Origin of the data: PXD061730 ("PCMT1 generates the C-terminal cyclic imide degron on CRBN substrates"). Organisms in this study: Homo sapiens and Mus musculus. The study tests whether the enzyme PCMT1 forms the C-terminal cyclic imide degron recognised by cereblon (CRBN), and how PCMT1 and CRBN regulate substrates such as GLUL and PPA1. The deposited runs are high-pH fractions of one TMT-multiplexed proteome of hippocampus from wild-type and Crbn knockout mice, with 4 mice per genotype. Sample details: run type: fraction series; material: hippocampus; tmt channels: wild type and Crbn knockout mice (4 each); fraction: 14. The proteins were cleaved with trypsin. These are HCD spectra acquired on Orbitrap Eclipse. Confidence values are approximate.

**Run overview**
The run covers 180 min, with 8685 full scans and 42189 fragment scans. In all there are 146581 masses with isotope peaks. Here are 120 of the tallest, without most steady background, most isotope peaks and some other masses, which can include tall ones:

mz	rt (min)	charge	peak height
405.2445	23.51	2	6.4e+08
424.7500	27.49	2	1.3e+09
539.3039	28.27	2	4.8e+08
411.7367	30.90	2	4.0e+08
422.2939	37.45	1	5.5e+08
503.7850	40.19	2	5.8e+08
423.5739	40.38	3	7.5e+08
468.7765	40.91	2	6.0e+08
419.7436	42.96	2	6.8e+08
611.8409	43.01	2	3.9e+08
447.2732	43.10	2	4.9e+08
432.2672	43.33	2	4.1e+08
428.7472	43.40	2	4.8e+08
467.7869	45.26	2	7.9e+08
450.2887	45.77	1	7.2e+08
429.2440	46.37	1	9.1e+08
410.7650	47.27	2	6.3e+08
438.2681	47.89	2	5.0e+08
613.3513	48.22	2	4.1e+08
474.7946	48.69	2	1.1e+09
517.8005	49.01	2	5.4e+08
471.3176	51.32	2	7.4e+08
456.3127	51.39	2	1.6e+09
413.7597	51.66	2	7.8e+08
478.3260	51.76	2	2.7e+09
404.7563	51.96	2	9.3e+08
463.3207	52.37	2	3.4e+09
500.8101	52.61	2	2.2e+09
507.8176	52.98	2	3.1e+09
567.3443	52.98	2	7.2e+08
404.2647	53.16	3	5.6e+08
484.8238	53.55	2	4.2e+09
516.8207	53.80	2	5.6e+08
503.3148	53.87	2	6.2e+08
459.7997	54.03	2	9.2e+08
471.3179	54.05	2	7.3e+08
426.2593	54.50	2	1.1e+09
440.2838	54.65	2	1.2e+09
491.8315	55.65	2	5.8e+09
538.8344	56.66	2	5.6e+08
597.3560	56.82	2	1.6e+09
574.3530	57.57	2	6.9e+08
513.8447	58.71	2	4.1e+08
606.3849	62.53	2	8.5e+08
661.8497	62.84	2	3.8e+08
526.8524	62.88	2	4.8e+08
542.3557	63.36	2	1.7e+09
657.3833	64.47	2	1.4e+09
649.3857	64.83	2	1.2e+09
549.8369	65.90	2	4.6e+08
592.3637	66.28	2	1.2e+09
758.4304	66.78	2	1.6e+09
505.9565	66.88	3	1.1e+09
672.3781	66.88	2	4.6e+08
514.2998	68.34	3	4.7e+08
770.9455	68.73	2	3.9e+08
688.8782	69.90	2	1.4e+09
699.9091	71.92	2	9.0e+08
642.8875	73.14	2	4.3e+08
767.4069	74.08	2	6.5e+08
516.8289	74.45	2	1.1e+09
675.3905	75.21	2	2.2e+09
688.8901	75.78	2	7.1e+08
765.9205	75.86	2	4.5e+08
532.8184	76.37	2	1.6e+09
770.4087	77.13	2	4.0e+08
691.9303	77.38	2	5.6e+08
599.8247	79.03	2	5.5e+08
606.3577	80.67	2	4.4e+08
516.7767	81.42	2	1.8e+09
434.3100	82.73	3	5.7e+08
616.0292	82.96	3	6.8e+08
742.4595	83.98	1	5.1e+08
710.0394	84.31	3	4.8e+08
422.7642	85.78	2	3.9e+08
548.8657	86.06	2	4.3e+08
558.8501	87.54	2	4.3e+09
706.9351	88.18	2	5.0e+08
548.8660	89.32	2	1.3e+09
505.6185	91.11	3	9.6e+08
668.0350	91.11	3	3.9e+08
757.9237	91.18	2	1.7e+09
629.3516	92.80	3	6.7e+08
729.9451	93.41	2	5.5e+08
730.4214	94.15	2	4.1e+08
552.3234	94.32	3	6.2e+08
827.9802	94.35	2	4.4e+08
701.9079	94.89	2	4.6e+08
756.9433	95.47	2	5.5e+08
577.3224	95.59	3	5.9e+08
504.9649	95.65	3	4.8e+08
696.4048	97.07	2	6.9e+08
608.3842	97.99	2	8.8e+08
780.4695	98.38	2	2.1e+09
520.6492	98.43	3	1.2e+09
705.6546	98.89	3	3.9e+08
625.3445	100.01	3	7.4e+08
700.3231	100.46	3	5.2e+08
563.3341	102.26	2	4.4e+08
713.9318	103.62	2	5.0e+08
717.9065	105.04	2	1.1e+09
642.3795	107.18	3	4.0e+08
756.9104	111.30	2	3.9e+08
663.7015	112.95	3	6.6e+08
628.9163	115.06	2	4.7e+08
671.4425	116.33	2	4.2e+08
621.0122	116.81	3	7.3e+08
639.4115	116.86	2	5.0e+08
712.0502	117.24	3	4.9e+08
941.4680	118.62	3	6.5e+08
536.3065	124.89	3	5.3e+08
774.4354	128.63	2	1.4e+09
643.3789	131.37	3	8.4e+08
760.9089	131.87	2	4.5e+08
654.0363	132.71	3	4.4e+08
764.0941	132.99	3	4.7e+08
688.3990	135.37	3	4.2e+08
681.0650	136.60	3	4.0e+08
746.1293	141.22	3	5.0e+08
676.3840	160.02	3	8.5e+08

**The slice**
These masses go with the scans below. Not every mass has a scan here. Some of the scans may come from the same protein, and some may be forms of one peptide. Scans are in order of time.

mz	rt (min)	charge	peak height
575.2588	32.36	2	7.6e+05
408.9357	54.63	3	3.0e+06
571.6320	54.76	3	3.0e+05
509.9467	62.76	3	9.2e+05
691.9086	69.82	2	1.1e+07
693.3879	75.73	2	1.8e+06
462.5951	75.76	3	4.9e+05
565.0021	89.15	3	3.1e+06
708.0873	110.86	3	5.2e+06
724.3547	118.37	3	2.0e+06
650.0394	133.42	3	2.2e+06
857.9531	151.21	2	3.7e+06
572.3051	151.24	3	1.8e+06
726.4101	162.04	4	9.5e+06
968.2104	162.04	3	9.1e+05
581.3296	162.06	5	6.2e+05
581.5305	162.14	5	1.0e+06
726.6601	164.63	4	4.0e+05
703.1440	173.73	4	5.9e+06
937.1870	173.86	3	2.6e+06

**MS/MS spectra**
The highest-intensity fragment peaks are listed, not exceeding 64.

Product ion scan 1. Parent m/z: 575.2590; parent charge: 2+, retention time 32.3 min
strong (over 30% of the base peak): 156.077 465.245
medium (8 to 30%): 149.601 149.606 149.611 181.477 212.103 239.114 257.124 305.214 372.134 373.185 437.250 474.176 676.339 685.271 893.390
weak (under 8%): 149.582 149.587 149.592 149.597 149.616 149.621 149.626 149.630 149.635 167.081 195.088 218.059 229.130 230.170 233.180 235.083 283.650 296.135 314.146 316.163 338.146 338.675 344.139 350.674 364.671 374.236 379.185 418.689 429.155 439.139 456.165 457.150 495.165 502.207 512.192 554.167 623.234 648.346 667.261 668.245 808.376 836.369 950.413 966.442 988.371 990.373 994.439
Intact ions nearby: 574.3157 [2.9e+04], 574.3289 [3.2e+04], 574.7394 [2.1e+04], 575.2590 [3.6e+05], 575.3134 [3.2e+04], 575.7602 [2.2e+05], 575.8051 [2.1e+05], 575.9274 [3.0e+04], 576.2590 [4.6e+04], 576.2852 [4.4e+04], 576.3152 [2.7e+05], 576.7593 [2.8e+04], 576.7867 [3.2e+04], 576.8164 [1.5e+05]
Marked peaks: 156.077 = y1 +H | 257.124 = y2 +T | 314.146 = y3 +G | 474.176 = y4 +C(cam) | 685.271 = y6 +PN | 465.245 = b1 +(tmtpro)-C(cam) | 676.339 = b3 +PN | 836.369 = b4 +C(cam) | 893.390 = b5 +G | 994.439 = b6 +T | 239.114 = y2-H2O | 296.135 = y3-H2O | 456.165 = y4-H2O | 667.261 = y6-H2O | 668.245 = y6-NH3 | 437.250 = a1 | 648.346 = a3 | 808.376 = a4 | 966.442 = a6 | 212.103 = int(PN) | 218.059 = int(C(cam)G) | 372.134 = int(PNC(cam)) | 429.155 = int(PNC(cam)G) | 305.214 = whole tag
Putative peptide: (tmtpro)-C(cam)PNC(cam)GTH
Certainty: 98%
Protein: Cytochrome c oxidase subunit 5B, mitochondrial (Cox5b, P19536)

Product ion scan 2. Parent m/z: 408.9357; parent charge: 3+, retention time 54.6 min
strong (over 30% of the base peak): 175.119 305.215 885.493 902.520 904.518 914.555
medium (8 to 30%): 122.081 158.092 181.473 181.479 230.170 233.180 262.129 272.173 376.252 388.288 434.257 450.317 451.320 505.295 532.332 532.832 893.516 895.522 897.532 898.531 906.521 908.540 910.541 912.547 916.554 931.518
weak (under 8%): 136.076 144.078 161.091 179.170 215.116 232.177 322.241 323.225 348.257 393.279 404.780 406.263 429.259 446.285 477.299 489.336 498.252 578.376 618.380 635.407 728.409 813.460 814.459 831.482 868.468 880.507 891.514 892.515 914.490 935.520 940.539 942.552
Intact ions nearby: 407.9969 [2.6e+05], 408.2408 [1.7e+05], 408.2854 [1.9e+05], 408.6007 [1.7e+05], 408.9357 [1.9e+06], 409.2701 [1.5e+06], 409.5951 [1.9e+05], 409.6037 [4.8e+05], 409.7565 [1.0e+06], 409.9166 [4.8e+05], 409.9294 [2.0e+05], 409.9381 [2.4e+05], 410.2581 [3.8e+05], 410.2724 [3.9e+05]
Marked peaks: no assignments
Putative peptide: not identified

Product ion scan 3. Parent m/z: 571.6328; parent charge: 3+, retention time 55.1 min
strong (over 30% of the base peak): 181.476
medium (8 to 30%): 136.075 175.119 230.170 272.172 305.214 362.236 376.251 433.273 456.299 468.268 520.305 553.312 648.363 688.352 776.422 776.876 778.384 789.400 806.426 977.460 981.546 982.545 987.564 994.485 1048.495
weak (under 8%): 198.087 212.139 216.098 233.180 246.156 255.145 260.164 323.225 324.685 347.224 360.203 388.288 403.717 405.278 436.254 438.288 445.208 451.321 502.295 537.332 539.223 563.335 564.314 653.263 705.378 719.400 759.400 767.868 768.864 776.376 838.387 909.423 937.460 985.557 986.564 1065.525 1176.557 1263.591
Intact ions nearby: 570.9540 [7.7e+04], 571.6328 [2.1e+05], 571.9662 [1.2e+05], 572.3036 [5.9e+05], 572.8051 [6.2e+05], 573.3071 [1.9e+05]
Marked peaks: 175.119 = y1 +R | 272.172 = y2 +P | 324.685 = y5++ +YGR | 705.378 = y6 +G | 806.426 = y7 +T | 403.717 = y7++ | 937.460 = y8 +M | 994.485 = y9 +G | 362.236 = b1 +(tmtpro)-G | 433.273 = b2 +A | 520.305 = b3 +S | 648.363 = b4 +Q | 719.400 = b5 +A | 776.422 = b6 +G | 1065.525 = b9 +MTG | 255.145 = y2-NH3 | 468.268 = y4-NH3 | 688.352 = y6-NH3 | 789.400 = y7-NH3 | 977.460 = y9-NH3 | 1176.557 = y11-NH3 | 1263.591 = y12-NH3 | 502.295 = b3-H2O | 759.400 = b6-NH3 | 1048.495 = b9-NH3 | 405.278 = a2 | 198.087 = int(SQ-H2O) | 216.098 = int(SQ) | 136.075 = Y immonium | 305.214 = whole tag
Putative peptide: (tmtpro)-GASQAGMTGYGRPR
Certainty: 99%
Protein: Transgelin (Tagln, P37804)

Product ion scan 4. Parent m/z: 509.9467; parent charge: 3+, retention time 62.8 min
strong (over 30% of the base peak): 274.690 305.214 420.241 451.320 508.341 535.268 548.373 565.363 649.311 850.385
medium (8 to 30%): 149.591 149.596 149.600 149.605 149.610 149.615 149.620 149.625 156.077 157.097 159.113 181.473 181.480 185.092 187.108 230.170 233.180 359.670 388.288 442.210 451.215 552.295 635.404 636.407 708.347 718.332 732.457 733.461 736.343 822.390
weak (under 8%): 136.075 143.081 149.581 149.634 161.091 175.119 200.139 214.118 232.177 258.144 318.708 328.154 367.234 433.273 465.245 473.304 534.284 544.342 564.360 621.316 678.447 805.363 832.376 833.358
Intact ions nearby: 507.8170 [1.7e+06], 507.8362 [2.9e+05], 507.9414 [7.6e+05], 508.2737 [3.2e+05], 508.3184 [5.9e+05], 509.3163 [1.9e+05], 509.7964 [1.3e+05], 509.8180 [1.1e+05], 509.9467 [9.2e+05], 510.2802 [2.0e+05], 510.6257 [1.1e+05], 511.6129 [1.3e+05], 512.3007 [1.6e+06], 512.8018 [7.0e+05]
Marked peaks: 451.320 = y1 +K(tmtpro) | 508.341 = y2 +G | 565.363 = y3 +G | 678.447 = y4 +L | 420.241 = b1 +(tmtpro)-D | 535.268 = b2 +D | 649.311 = b3 +N | 736.343 = b4 +S | 850.385 = b5 +N | 718.332 = b4-H2O | 832.376 = b5-H2O | 833.358 = b5-NH3 | 621.316 = a3 | 708.347 = a4 | 822.390 = a5 | 305.214 = whole tag
Putative peptide: (tmtpro)-DDNSNLGGK(tmtpro)
Certainty: 99%
Protein: Secretogranin-3 (Scg3, P47867)

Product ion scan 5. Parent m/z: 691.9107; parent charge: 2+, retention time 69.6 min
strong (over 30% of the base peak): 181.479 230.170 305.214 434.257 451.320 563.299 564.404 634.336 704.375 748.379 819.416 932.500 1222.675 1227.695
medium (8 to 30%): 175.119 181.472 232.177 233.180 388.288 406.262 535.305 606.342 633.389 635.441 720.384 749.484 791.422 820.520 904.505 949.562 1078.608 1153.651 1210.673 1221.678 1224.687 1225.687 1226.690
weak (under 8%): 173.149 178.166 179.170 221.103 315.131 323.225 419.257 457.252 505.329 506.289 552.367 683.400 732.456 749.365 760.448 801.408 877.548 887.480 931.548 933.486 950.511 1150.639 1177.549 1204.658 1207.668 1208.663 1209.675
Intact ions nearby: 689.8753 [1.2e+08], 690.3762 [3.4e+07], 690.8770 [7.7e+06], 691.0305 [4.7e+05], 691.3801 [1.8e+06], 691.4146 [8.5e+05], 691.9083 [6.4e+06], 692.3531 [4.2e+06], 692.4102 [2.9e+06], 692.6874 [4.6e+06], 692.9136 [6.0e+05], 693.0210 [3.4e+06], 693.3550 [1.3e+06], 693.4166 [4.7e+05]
Marked peaks: 451.320 = y1 +K(tmtpro) | 564.404 = y2 +I | 635.441 = y3 +A | 749.484 = y4 +N | 820.520 = y5 +A | 949.562 = y6 +E | 434.257 = b1 +(tmtpro)-E | 563.299 = b2 +E | 634.336 = b3 +A | 748.379 = b4 +N | 819.416 = b5 +A | 932.500 = b6 +I | 732.456 = y4-NH3 | 931.548 = y6-H2O | 801.408 = b5-H2O | 406.262 = a1 | 535.305 = a2 | 606.342 = a3 | 720.384 = a4 | 791.422 = a5 | 904.505 = a6 | 683.400 = p-NH3++ | 315.131 = int(EAN) | 305.214 = whole tag
Putative peptide: (tmtpro)-EEANAIK(tmtpro)
Certainty: 99%
Protein: Secretogranin-3 (Scg3, P47867)

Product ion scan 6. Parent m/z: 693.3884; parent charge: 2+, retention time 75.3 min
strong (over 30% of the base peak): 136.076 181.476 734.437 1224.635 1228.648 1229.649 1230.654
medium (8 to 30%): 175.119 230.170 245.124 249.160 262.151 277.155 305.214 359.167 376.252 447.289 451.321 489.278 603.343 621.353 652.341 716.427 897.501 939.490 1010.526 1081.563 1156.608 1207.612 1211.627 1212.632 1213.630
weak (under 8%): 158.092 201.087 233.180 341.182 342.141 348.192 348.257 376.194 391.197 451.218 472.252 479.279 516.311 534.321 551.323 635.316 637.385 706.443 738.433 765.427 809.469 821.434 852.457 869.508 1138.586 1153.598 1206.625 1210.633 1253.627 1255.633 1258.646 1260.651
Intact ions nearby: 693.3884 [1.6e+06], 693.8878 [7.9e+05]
Marked peaks: 175.119 = y1 +R | 262.151 = y2 +S | 376.194 = y3 +N | 489.278 = y4 +I | 652.341 = y5 +Y | 765.427 = y6 +I | 852.457 = y7 +S | 939.490 = y8 +S | 1010.526 = y9 +A | 376.252 = b1 +(tmtpro)-A | 447.289 = b2 +A | 534.321 = b3 +S | 621.353 = b4 +S | 734.437 = b5 +I | 897.501 = b6 +Y | 158.092 = y1-NH3 | 245.124 = y2-NH3 | 359.167 = y3-NH3 | 472.252 = y4-NH3 | 635.316 = y5-NH3 | 516.311 = b3-H2O | 603.343 = b4-H2O | 716.427 = b5-H2O | 348.257 = a1 | 706.443 = a5 | 869.508 = a6 | 391.197 = int(YIN) | 451.218 = int(SSIY) | 136.076 = Y immonium | 305.214 = whole tag
Putative peptide: (tmtpro)-AASSIYINSR
Certainty: 99%
Protein: Calpain-5 (Capn5, O08688)

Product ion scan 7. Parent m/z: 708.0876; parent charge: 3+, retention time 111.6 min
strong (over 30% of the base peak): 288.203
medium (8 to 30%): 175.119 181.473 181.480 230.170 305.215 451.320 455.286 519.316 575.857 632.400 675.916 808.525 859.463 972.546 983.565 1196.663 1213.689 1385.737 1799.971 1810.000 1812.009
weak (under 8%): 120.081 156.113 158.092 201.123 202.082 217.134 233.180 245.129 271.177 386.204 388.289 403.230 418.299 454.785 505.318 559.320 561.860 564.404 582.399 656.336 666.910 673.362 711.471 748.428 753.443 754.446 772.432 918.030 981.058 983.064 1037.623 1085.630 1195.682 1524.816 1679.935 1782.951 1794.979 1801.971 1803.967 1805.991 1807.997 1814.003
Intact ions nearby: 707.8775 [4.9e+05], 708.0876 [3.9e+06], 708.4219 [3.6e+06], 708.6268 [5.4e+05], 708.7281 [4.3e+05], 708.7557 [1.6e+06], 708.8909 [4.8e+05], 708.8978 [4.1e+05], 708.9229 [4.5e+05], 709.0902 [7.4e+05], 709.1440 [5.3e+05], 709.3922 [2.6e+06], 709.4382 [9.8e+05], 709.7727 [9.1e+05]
Marked peaks: 175.119 = y1 +R | 288.203 = y2 +L | 403.230 = y3 +D | 559.320 = y5 +GV | 673.362 = y6 +N | 772.432 = y7 +V | 859.463 = y8 +S | 972.546 = y9 +L | 1085.630 = y10 +I | 1213.689 = y11 +Q | 1385.737 = y13 +GD | 455.286 = b3++ +(tmtpro)-K(tmtpro)GD | 1037.623 = b4 +Q | 519.316 = b4++ | 575.857 = b5++ +I | 632.400 = b6++ +L | 675.916 = b7++ +S | 918.030 = b12++ | 158.092 = y1-NH3 | 271.177 = y2-NH3 | 386.204 = y3-NH3 | 656.336 = y6-NH3 | 1195.682 = y11-H2O | 1196.663 = y11-NH3 | 666.910 = b7-H2O++ | 201.123 = int(LS) | 305.215 = whole tag
Putative peptide: (tmtpro)-K(tmtpro)GDQILSVNGVDLR
Certainty: 99%
Protein: Disks large homolog 4 (Dlg4, Q62108)

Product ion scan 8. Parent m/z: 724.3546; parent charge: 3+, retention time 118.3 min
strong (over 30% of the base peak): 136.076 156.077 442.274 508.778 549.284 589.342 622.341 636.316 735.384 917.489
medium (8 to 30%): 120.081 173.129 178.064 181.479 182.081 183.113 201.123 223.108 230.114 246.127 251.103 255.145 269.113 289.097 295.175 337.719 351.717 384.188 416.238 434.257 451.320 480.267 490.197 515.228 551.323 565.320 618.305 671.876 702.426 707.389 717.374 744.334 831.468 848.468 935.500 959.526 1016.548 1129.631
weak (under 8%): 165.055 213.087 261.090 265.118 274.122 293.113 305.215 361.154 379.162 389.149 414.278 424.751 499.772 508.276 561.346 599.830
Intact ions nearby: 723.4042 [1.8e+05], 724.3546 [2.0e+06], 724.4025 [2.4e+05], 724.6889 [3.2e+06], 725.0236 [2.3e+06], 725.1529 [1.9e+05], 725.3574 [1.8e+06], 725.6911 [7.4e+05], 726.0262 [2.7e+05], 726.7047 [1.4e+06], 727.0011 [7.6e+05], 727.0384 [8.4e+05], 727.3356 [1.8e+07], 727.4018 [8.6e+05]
Marked peaks: 156.077 = y1 +H | 255.145 = y2 +V | 384.188 = y3 +E | 515.228 = y4 +M | 744.334 = y6 +TQ | 434.257 = b1 +(tmtpro)-E | 549.284 = b2 +D | 636.316 = b3 +S | 735.384 = b4 +V | 848.468 = b5 +L | 935.500 = b6 +S | 618.305 = b3-H2O | 717.374 = b4-H2O | 917.489 = b6-H2O | 707.389 = a4 | 361.154 = int(TQM) | 389.149 = int(QME) | 490.197 = int(TQME) | 136.076 = Y immonium | 305.215 = whole tag
Putative peptide: (tmtpro)-EDSVLSYETVTQMEVH
Certainty: 99%
Protein: Disks large homolog 4 (Dlg4, Q62108)

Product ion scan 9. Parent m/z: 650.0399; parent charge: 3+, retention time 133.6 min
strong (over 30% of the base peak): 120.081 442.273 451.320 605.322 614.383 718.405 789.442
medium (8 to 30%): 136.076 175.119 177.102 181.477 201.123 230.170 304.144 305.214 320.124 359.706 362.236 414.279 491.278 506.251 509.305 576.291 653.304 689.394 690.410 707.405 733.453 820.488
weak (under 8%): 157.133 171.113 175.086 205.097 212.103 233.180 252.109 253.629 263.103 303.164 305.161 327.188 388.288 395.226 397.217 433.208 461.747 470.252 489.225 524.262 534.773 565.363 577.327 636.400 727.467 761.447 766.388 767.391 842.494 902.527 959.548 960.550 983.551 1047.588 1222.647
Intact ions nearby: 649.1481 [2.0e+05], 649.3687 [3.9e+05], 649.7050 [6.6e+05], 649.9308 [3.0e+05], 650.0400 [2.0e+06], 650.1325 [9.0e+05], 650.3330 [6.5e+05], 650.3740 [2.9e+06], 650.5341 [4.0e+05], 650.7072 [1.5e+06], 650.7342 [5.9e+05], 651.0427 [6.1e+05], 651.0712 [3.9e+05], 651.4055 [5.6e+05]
Marked peaks: 451.320 = y1 +K(tmtpro) | 614.383 = y2 +Y | 727.467 = y3 +I | 842.494 = y4 +D | 362.236 = b1 +(tmtpro)-G | 491.278 = b2 +E | 605.322 = b3 +N | 718.405 = b4 +L | 789.442 = b5 +A | 902.527 = b6 +I | 959.548 = b7 +G | 577.327 = a3 | 690.410 = a4 | 761.447 = a5 | 171.113 = int(IG) | 177.102 = int(GF-CO) | 205.097 = int(GF) | 263.103 = int(FD) | 320.124 = int(GFD) | 433.208 = int(IGFD) | 120.081 = F immonium | 136.076 = Y immonium | 305.214 = whole tag | 960.550 = b7 isotope
Putative peptide: (tmtpro)-GENLAIGFDIYK(tmtpro)
Certainty: 99%
Protein: Calpain-5 (Capn5, O08688)
Looks chimeric with: (tmtpro)-GFPTIYFSPANK(tmtpro)/3 at m/z 650.70, with 509.305 = b2 | 565.363 = y2 | 636.400 = y3 | 707.405 = b4 | 733.453 = y4 | 820.488 = b5 | 983.551 = b6

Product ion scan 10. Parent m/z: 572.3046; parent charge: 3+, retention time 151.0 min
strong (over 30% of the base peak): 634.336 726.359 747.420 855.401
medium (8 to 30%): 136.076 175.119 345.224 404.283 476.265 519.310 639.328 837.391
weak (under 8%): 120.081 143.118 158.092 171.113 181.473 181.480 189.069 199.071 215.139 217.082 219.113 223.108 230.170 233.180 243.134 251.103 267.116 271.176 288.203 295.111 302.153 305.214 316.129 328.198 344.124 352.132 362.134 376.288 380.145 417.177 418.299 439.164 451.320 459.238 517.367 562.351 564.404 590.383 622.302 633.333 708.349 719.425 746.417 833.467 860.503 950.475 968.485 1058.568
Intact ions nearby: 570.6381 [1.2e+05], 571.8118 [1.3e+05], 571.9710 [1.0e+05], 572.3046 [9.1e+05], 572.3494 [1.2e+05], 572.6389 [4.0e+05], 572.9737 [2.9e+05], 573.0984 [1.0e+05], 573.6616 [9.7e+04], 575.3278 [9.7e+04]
Marked peaks: 175.119 = y1 +R | 288.203 = y2 +I | 345.224 = y3 +G | 476.265 = y4 +M | 639.328 = y5 +Y | 726.359 = y6 +S | 855.401 = y7 +E | 968.485 = y8 +L | 404.283 = b1 +(tmtpro)-V | 519.310 = b2 +D | 634.336 = b3 +D | 747.420 = b4 +L | 860.503 = b5 +L | 158.092 = y1-NH3 | 271.176 = y2-NH3 | 328.198 = y3-NH3 | 459.238 = y4-NH3 | 622.302 = y5-NH3 | 708.349 = y6-H2O | 837.391 = y7-H2O | 950.475 = y8-H2O | 1058.568 = b7-H2O | 376.288 = a1 | 719.425 = a4 | 143.118 = int(GI-CO) | 171.113 = int(GI) | 189.069 = int(MG) | 199.071 = int(ES-H2O) | 215.139 = int(LE-CO) | 217.082 = int(ES) | 223.108 = int(SY-CO) | 243.134 = int(LE) | 251.103 = int(SY) | 267.116 = int(YM-CO) | 295.111 = int(YM) | 302.153 = int(MGI) | 352.132 = int(YMG) | 362.134 = int(ESY-H2O) | 380.145 = int(ESY) | 439.164 = int(SYMG) | 136.076 = Y immonium | 305.214 = whole tag
Putative peptide: (tmtpro)-VDDLLESYMGIR
Certainty: 99%
Protein: PDZ domain-containing protein GIPC1 (Gipc1, Q9Z0G0) (or a close relative)

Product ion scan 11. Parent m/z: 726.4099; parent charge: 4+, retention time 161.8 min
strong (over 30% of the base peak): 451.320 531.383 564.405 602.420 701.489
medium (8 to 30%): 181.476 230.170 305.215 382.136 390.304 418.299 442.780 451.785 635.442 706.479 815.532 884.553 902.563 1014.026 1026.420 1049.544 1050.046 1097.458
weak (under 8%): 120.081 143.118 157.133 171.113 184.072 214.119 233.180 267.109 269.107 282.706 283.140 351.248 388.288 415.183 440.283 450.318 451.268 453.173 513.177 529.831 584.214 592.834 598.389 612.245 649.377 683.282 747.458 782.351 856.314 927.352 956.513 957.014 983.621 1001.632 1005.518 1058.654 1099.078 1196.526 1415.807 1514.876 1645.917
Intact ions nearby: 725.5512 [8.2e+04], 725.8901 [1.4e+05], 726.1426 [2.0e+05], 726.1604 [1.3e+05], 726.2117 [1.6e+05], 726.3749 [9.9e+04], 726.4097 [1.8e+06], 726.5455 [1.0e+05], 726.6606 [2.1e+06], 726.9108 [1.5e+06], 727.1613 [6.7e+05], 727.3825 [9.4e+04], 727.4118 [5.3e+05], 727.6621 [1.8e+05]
Marked peaks: 451.320 = y1 +K(tmtpro) | 564.405 = y2 +L | 282.706 = y2++ | 635.442 = y3 +A | 706.479 = y4 +A | 418.299 = b1 +(tmtpro)-I | 531.383 = b2 +L | 602.420 = b3 +A | 701.489 = b4 +V | 815.532 = b5 +N | 902.563 = b6 +S | 1001.632 = b7 +V | 1058.654 = b8 +G | 1415.807 = b11 +LED | 1514.876 = b12 +V | 1645.917 = b13 +M | 956.513 = b15++ +HE | 1014.026 = b16++ +D | 1049.544 = b17++ +A | 1099.078 = b18++ +V | 884.553 = b6-H2O | 983.621 = b7-H2O | 1005.518 = b16-NH3++ | 390.304 = a1 | 143.118 = int(AV-CO) | 171.113 = int(AV) | 214.119 = int(VN) | 267.109 = int(HE) | 269.107 = int(MH) | 382.136 = int(HED) | 415.183 = int(GLED) | 453.173 = int(HEDA) | 513.177 = int(MHED) | 305.215 = whole tag | 957.014 = b15++ isotope | 1050.046 = b17++ isotope
Putative peptide: (tmtpro)-ILAVNSVGLEDVMHEDAVAALK(tmtpro)
Certainty: 99%
Protein: Disks large homolog 4 (Dlg4, Q62108)

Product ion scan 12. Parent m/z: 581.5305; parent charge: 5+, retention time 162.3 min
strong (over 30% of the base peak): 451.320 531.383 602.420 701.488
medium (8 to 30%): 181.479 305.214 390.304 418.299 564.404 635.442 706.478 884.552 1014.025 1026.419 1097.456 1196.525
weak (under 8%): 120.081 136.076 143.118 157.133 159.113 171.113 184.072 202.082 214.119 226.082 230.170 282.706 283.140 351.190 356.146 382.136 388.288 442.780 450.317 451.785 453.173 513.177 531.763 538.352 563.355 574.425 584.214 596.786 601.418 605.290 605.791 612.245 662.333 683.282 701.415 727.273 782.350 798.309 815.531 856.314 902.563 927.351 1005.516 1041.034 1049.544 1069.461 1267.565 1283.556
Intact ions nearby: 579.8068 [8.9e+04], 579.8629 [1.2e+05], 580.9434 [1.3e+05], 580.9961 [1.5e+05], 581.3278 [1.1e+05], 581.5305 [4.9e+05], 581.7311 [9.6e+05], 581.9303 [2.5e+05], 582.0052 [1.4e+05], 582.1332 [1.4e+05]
Marked peaks: 451.320 = y1 +K(tmtpro) | 564.404 = y2 +L | 282.706 = y2++ | 635.442 = y3 +A | 706.478 = y4 +A | 418.299 = b1 +(tmtpro)-I | 531.383 = b2 +L | 602.420 = b3 +A | 701.488 = b4 +V | 815.531 = b5 +N | 902.563 = b6 +S | 1014.025 = b16++ | 1049.544 = b17++ +A | 884.552 = b6-H2O | 1005.516 = b16-NH3++ | 1041.034 = b17-NH3++ | 390.304 = a1 | 574.425 = a3 | 143.118 = int(AV-CO) | 171.113 = int(AV) | 184.072 = int(NS-H2O) | 202.082 = int(NS) | 214.119 = int(VN) | 382.136 = int(HED) | 453.173 = int(HEDA) | 513.177 = int(MHED) | 305.214 = whole tag
Putative peptide: (tmtpro)-ILAVNSVGLEDVMHEDAVAALK(tmtpro) at M+1
Certainty: 99%
Protein: Disks large homolog 4 (Dlg4, Q62108)

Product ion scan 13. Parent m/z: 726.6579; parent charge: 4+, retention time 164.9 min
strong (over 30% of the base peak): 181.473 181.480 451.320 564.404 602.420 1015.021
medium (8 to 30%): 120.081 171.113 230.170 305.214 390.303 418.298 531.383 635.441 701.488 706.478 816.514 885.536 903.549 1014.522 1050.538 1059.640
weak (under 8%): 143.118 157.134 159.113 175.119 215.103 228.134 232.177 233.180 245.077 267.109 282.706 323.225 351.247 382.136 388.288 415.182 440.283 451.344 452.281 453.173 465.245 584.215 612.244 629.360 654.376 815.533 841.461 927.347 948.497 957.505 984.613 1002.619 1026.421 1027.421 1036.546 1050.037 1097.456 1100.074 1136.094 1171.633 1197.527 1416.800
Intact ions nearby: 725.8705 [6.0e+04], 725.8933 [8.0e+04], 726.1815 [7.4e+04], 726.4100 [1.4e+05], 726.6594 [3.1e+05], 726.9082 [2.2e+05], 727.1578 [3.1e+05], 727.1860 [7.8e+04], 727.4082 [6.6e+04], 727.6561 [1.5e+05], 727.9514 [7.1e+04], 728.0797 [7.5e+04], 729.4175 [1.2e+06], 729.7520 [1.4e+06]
Against scan 11, the neutral mass is about 0.99 Da heavier. Shared peaks include scan 11's b2, b3, b4, y1, y2, y2++, y3 and y4. Moved by the same mass: scan 11's b5 to 816.514, b6 to 903.549, b7 to 1002.619, b8 to 1059.640, b11 to 1416.800.
Marked peaks: 451.320 = y1 +K(tmtpro) | 564.404 = y2 +L | 282.706 = y2++ | 635.441 = y3 +A | 706.478 = y4 +A | 629.360 = y9++ | 418.298 = b1 +(tmtpro)-I | 531.383 = b2 +L | 602.420 = b3 +A | 701.488 = b4 +V | 816.514 = b5 +N(deam) | 903.549 = b6 +S | 1002.619 = b7 +V | 1059.640 = b8 +G | 1416.800 = b11 +LED | 1014.522 = b16++ | 1050.037 = b17++ +A | 885.536 = b6-H2O | 984.613 = b7-H2O | 948.497 = b15-NH3++ | 390.303 = a1 | 143.118 = int(AV-CO) | 171.113 = int(AV) | 215.103 = int(VN(deam)) | 245.077 = int(ED) | 267.109 = int(HE) | 382.136 = int(HED) | 415.182 = int(GLED) | 453.173 = int(HEDA) | 305.214 = whole tag | 1015.021 = b16++ isotope
Putative peptide: (tmtpro)-ILAVN(deam)SVGLEDVMHEDAVAALK(tmtpro)
Certainty: 98%
Protein: Disks large homolog 4 (Dlg4, Q62108)

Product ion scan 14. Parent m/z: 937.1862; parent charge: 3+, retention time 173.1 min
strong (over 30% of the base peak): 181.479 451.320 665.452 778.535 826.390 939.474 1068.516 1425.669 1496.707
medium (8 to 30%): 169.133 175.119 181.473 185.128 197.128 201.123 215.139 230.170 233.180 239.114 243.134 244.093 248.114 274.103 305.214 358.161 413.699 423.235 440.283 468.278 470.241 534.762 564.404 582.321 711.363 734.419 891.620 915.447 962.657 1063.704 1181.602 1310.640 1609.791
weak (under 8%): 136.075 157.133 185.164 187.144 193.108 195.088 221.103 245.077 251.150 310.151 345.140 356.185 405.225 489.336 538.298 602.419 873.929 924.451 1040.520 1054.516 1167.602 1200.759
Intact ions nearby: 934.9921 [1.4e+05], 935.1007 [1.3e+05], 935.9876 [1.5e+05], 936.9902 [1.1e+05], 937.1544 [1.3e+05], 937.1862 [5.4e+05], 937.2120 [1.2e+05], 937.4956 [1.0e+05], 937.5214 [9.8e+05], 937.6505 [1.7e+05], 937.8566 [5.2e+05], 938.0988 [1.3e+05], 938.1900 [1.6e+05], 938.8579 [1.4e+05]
Marked peaks: 451.320 = y1 +K(tmtpro) | 564.404 = y2 +L | 665.452 = y3 +T | 778.535 = y4 +L | 891.620 = y5 +I | 962.657 = y6 +A | 1063.704 = y7 +T | 1200.759 = y8 +H | 468.278 = b1 +(tmtpro)-Y | 582.321 = b2 +N | 711.363 = b3 +E | 826.390 = b4 +D | 939.474 = b5 +L | 1068.516 = b6 +E | 1181.602 = b7 +L | 1310.640 = b8 +E | 1425.669 = b9 +D | 1496.707 = b10 +A | 1609.791 = b11 +I | 873.929 = b12++ +H | 924.451 = b13++ +T | 915.447 = b13-H2O++ | 440.283 = a1 | 1040.520 = a6 | 157.133 = int(AI-CO) | 185.128 = int(AI) | 187.144 = int(LT-CO) | 197.128 = int(LT-H2O) | 215.139 = int(LT) | 221.103 = int(HT-H2O) | 239.114 = int(HT) | 243.134 = int(LE) | 244.093 = int(NE) | 245.077 = int(ED) | 251.150 = int(IH) | 310.151 = int(HTA) | 358.161 = int(EDL) | 423.235 = int(AIHT) | 136.075 = Y immonium | 305.214 = whole tag
Putative peptide: (tmtpro)-YNEDLELEDAIHTAILTLK(tmtpro)
Certainty: 99%
Protein: Proteasome subunit alpha type-2 (Psma2, P49722)

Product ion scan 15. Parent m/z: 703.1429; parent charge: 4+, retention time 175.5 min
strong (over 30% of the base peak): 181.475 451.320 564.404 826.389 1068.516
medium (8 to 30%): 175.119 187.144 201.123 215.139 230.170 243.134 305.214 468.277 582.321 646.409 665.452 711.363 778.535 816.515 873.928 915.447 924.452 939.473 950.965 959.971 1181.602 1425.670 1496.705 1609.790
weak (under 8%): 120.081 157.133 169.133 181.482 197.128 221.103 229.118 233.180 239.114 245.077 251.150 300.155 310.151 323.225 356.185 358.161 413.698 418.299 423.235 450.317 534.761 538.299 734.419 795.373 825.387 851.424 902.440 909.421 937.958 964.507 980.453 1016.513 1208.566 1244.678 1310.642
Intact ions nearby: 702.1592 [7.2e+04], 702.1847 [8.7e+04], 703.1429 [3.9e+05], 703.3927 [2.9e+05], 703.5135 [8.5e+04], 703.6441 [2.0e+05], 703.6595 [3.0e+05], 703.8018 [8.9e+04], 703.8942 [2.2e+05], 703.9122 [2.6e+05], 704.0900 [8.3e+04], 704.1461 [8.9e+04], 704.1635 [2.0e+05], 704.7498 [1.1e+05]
Same neutral mass as scan 14, at another charge, but 2 min later. Recurring here: scan 14's b10, b11, b12++, b13++, y1, y2, y3 and y4.
Marked peaks: 451.320 = y1 +K(tmtpro) | 564.404 = y2 +L | 665.452 = y3 +T | 778.535 = y4 +L | 468.277 = b1 +(tmtpro)-Y | 582.321 = b2 +N | 711.363 = b3 +E | 826.389 = b4 +D | 939.473 = b5 +L | 1068.516 = b6 +E | 1181.602 = b7 +L | 1310.642 = b8 +E | 1425.670 = b9 +D | 1496.705 = b10 +A | 1609.790 = b11 +I | 873.928 = b12++ +H | 924.452 = b13++ +T | 959.971 = b14++ +A | 1016.513 = b15++ +I | 915.447 = b13-H2O++ | 950.965 = b14-H2O++ | 187.144 = int(LT-CO) | 197.128 = int(LT-H2O) | 201.123 = int(DL-CO) | 215.139 = int(LT) | 221.103 = int(HT-H2O) | 229.118 = int(DL) | 239.114 = int(HT) | 243.134 = int(LE) | 245.077 = int(ED) | 251.150 = int(IH) | 300.155 = int(DAI) | 310.151 = int(HTA) | 358.161 = int(EDL) | 423.235 = int(AIHT) | 305.214 = whole tag
Putative peptide: (tmtpro)-YNEDLELEDAIHTAILTLK(tmtpro)
Certainty: 99%
Protein: Proteasome subunit alpha type-2 (Psma2, P49722)

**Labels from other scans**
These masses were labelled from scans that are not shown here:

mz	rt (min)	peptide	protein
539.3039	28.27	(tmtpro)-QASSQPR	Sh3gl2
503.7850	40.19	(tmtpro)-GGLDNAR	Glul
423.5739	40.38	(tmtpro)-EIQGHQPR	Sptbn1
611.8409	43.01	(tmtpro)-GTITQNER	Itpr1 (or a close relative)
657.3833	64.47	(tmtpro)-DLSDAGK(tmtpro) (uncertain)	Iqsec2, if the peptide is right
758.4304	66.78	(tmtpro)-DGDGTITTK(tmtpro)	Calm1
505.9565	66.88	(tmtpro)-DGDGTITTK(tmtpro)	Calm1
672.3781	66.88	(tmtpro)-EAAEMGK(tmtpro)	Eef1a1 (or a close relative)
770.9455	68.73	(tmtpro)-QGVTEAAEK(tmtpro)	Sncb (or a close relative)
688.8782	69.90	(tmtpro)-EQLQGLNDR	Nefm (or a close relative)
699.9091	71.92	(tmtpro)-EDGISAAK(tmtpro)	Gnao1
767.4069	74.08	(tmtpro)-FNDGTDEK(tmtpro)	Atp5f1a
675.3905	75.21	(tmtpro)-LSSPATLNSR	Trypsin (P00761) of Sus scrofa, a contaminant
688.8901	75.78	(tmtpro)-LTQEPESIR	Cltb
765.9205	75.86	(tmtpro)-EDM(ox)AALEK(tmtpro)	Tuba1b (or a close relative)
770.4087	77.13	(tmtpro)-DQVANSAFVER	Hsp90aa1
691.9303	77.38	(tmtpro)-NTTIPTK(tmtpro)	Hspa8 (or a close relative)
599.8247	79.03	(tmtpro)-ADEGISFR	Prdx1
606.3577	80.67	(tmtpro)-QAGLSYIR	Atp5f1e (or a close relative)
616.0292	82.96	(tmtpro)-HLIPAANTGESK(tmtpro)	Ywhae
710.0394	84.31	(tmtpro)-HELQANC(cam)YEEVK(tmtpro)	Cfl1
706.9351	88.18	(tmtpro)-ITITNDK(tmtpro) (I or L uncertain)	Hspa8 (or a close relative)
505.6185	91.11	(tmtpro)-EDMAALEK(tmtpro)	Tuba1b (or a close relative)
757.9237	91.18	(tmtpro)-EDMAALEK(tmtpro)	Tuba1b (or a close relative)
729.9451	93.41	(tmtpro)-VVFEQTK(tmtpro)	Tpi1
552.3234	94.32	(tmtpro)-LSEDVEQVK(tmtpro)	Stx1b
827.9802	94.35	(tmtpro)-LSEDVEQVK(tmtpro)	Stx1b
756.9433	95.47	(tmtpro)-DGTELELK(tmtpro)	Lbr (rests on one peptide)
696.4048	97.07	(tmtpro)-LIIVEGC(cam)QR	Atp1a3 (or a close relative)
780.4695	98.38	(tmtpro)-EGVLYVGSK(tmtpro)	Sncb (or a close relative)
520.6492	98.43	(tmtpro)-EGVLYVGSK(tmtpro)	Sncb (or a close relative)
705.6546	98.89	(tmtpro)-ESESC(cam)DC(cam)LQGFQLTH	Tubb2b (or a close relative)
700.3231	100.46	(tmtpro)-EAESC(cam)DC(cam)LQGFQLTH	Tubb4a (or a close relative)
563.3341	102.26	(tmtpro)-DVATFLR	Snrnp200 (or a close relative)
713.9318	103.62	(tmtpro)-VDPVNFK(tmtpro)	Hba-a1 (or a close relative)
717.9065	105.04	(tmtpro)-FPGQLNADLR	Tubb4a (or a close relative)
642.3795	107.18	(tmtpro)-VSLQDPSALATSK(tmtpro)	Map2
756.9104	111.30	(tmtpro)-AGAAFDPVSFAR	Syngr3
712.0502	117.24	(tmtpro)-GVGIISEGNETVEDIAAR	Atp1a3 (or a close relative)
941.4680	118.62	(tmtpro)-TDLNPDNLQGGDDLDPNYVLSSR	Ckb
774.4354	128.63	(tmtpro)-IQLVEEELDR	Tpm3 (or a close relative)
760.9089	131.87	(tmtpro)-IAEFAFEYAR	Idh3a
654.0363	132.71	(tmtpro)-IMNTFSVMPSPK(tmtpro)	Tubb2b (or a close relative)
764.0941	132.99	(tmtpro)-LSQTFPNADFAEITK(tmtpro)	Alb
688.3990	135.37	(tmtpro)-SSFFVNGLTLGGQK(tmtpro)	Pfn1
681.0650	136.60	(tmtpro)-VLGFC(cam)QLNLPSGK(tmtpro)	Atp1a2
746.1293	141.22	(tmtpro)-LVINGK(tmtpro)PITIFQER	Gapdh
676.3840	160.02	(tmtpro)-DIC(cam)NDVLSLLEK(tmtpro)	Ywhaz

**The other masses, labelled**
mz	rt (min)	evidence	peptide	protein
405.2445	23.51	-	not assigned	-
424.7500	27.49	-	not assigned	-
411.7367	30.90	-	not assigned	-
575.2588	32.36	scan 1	(tmtpro)-C(cam)PNC(cam)GTH	Cox5b
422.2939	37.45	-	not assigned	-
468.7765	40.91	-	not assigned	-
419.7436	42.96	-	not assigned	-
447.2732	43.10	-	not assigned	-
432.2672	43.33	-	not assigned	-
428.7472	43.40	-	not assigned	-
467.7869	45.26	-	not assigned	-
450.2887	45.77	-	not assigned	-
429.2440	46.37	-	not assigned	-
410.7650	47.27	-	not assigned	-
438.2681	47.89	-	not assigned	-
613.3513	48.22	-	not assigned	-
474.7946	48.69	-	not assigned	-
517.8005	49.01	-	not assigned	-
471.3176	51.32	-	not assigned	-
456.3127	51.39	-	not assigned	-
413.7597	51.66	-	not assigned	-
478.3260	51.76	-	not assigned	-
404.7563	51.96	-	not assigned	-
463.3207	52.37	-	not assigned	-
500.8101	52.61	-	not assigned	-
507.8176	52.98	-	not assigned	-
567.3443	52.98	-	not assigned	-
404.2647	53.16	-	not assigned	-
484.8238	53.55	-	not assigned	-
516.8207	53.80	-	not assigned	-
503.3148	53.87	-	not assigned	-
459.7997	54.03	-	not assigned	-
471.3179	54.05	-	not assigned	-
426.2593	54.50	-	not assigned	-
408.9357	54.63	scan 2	not assigned	-
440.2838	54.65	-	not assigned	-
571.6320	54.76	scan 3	(tmtpro)-GASQAGMTGYGRPR	Tagln
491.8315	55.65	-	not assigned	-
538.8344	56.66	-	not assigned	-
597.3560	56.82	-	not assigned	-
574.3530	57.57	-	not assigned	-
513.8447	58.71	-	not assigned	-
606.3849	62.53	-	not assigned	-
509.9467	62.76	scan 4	(tmtpro)-DDNSNLGGK(tmtpro)	Scg3
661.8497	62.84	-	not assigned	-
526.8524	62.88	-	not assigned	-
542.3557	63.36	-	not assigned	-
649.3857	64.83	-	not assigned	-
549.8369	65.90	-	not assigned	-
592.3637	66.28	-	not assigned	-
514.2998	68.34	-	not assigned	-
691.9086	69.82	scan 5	(tmtpro)-EEANAIK(tmtpro)	Scg3
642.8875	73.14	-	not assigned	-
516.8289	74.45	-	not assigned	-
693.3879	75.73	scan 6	(tmtpro)-AASSIYINSR	Capn5
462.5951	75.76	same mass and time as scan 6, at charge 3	(tmtpro)-AASSIYINSR	Capn5
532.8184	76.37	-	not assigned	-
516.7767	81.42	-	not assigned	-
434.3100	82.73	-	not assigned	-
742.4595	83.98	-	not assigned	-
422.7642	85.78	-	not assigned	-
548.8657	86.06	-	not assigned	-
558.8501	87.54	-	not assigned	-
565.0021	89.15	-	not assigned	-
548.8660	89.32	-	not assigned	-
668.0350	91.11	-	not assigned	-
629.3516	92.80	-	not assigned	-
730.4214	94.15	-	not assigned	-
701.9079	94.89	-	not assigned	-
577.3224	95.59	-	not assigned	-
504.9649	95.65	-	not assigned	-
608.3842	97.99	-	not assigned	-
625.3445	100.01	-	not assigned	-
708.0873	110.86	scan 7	(tmtpro)-K(tmtpro)GDQILSVNGVDLR	Dlg4
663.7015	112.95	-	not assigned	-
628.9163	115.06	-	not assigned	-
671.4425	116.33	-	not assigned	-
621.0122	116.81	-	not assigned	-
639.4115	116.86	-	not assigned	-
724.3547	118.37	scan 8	(tmtpro)-EDSVLSYETVTQMEVH	Dlg4
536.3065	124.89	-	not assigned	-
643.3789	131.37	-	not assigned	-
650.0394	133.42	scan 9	(tmtpro)-GENLAIGFDIYK(tmtpro)	Capn5
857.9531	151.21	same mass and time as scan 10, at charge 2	(tmtpro)-VDDLLESYMGIR	Gipc1 (or a close relative)
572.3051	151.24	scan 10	(tmtpro)-VDDLLESYMGIR	Gipc1 (or a close relative)
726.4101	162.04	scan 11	(tmtpro)-ILAVNSVGLEDVMHEDAVAALK(tmtpro)	Dlg4
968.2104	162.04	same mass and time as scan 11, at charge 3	(tmtpro)-ILAVNSVGLEDVMHEDAVAALK(tmtpro)	Dlg4
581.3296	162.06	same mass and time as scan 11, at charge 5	(tmtpro)-ILAVNSVGLEDVMHEDAVAALK(tmtpro)	Dlg4
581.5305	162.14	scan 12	(tmtpro)-ILAVNSVGLEDVMHEDAVAALK(tmtpro) at M+1	Dlg4
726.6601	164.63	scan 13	(tmtpro)-ILAVN(deam)SVGLEDVMHEDAVAALK(tmtpro)	Dlg4
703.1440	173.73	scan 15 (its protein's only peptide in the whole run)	(tmtpro)-YNEDLELEDAIHTAILTLK(tmtpro)	Psma2 (rests on one peptide)
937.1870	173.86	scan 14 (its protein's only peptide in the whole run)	(tmtpro)-YNEDLELEDAIHTAILTLK(tmtpro)	Psma2 (rests on one peptide)

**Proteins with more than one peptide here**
- Scans 4 and 5: 2 peptides of Secretogranin-3 (Scg3, P47867). These scans cover residues 392-400 and 459-465 of its 471 residues.
- Scans 6 and 9: 2 peptides of Calpain-5 (Capn5, O08688). These scans cover residues 419-430 and 446-455 of its 640 residues.
- Scans 7, 8, 11, 12 and 13: 3 peptides of Disks large homolog 4 (Dlg4, Q62108). These scans cover residues 212-233, 355-368 and 517-532 of its 724 residues.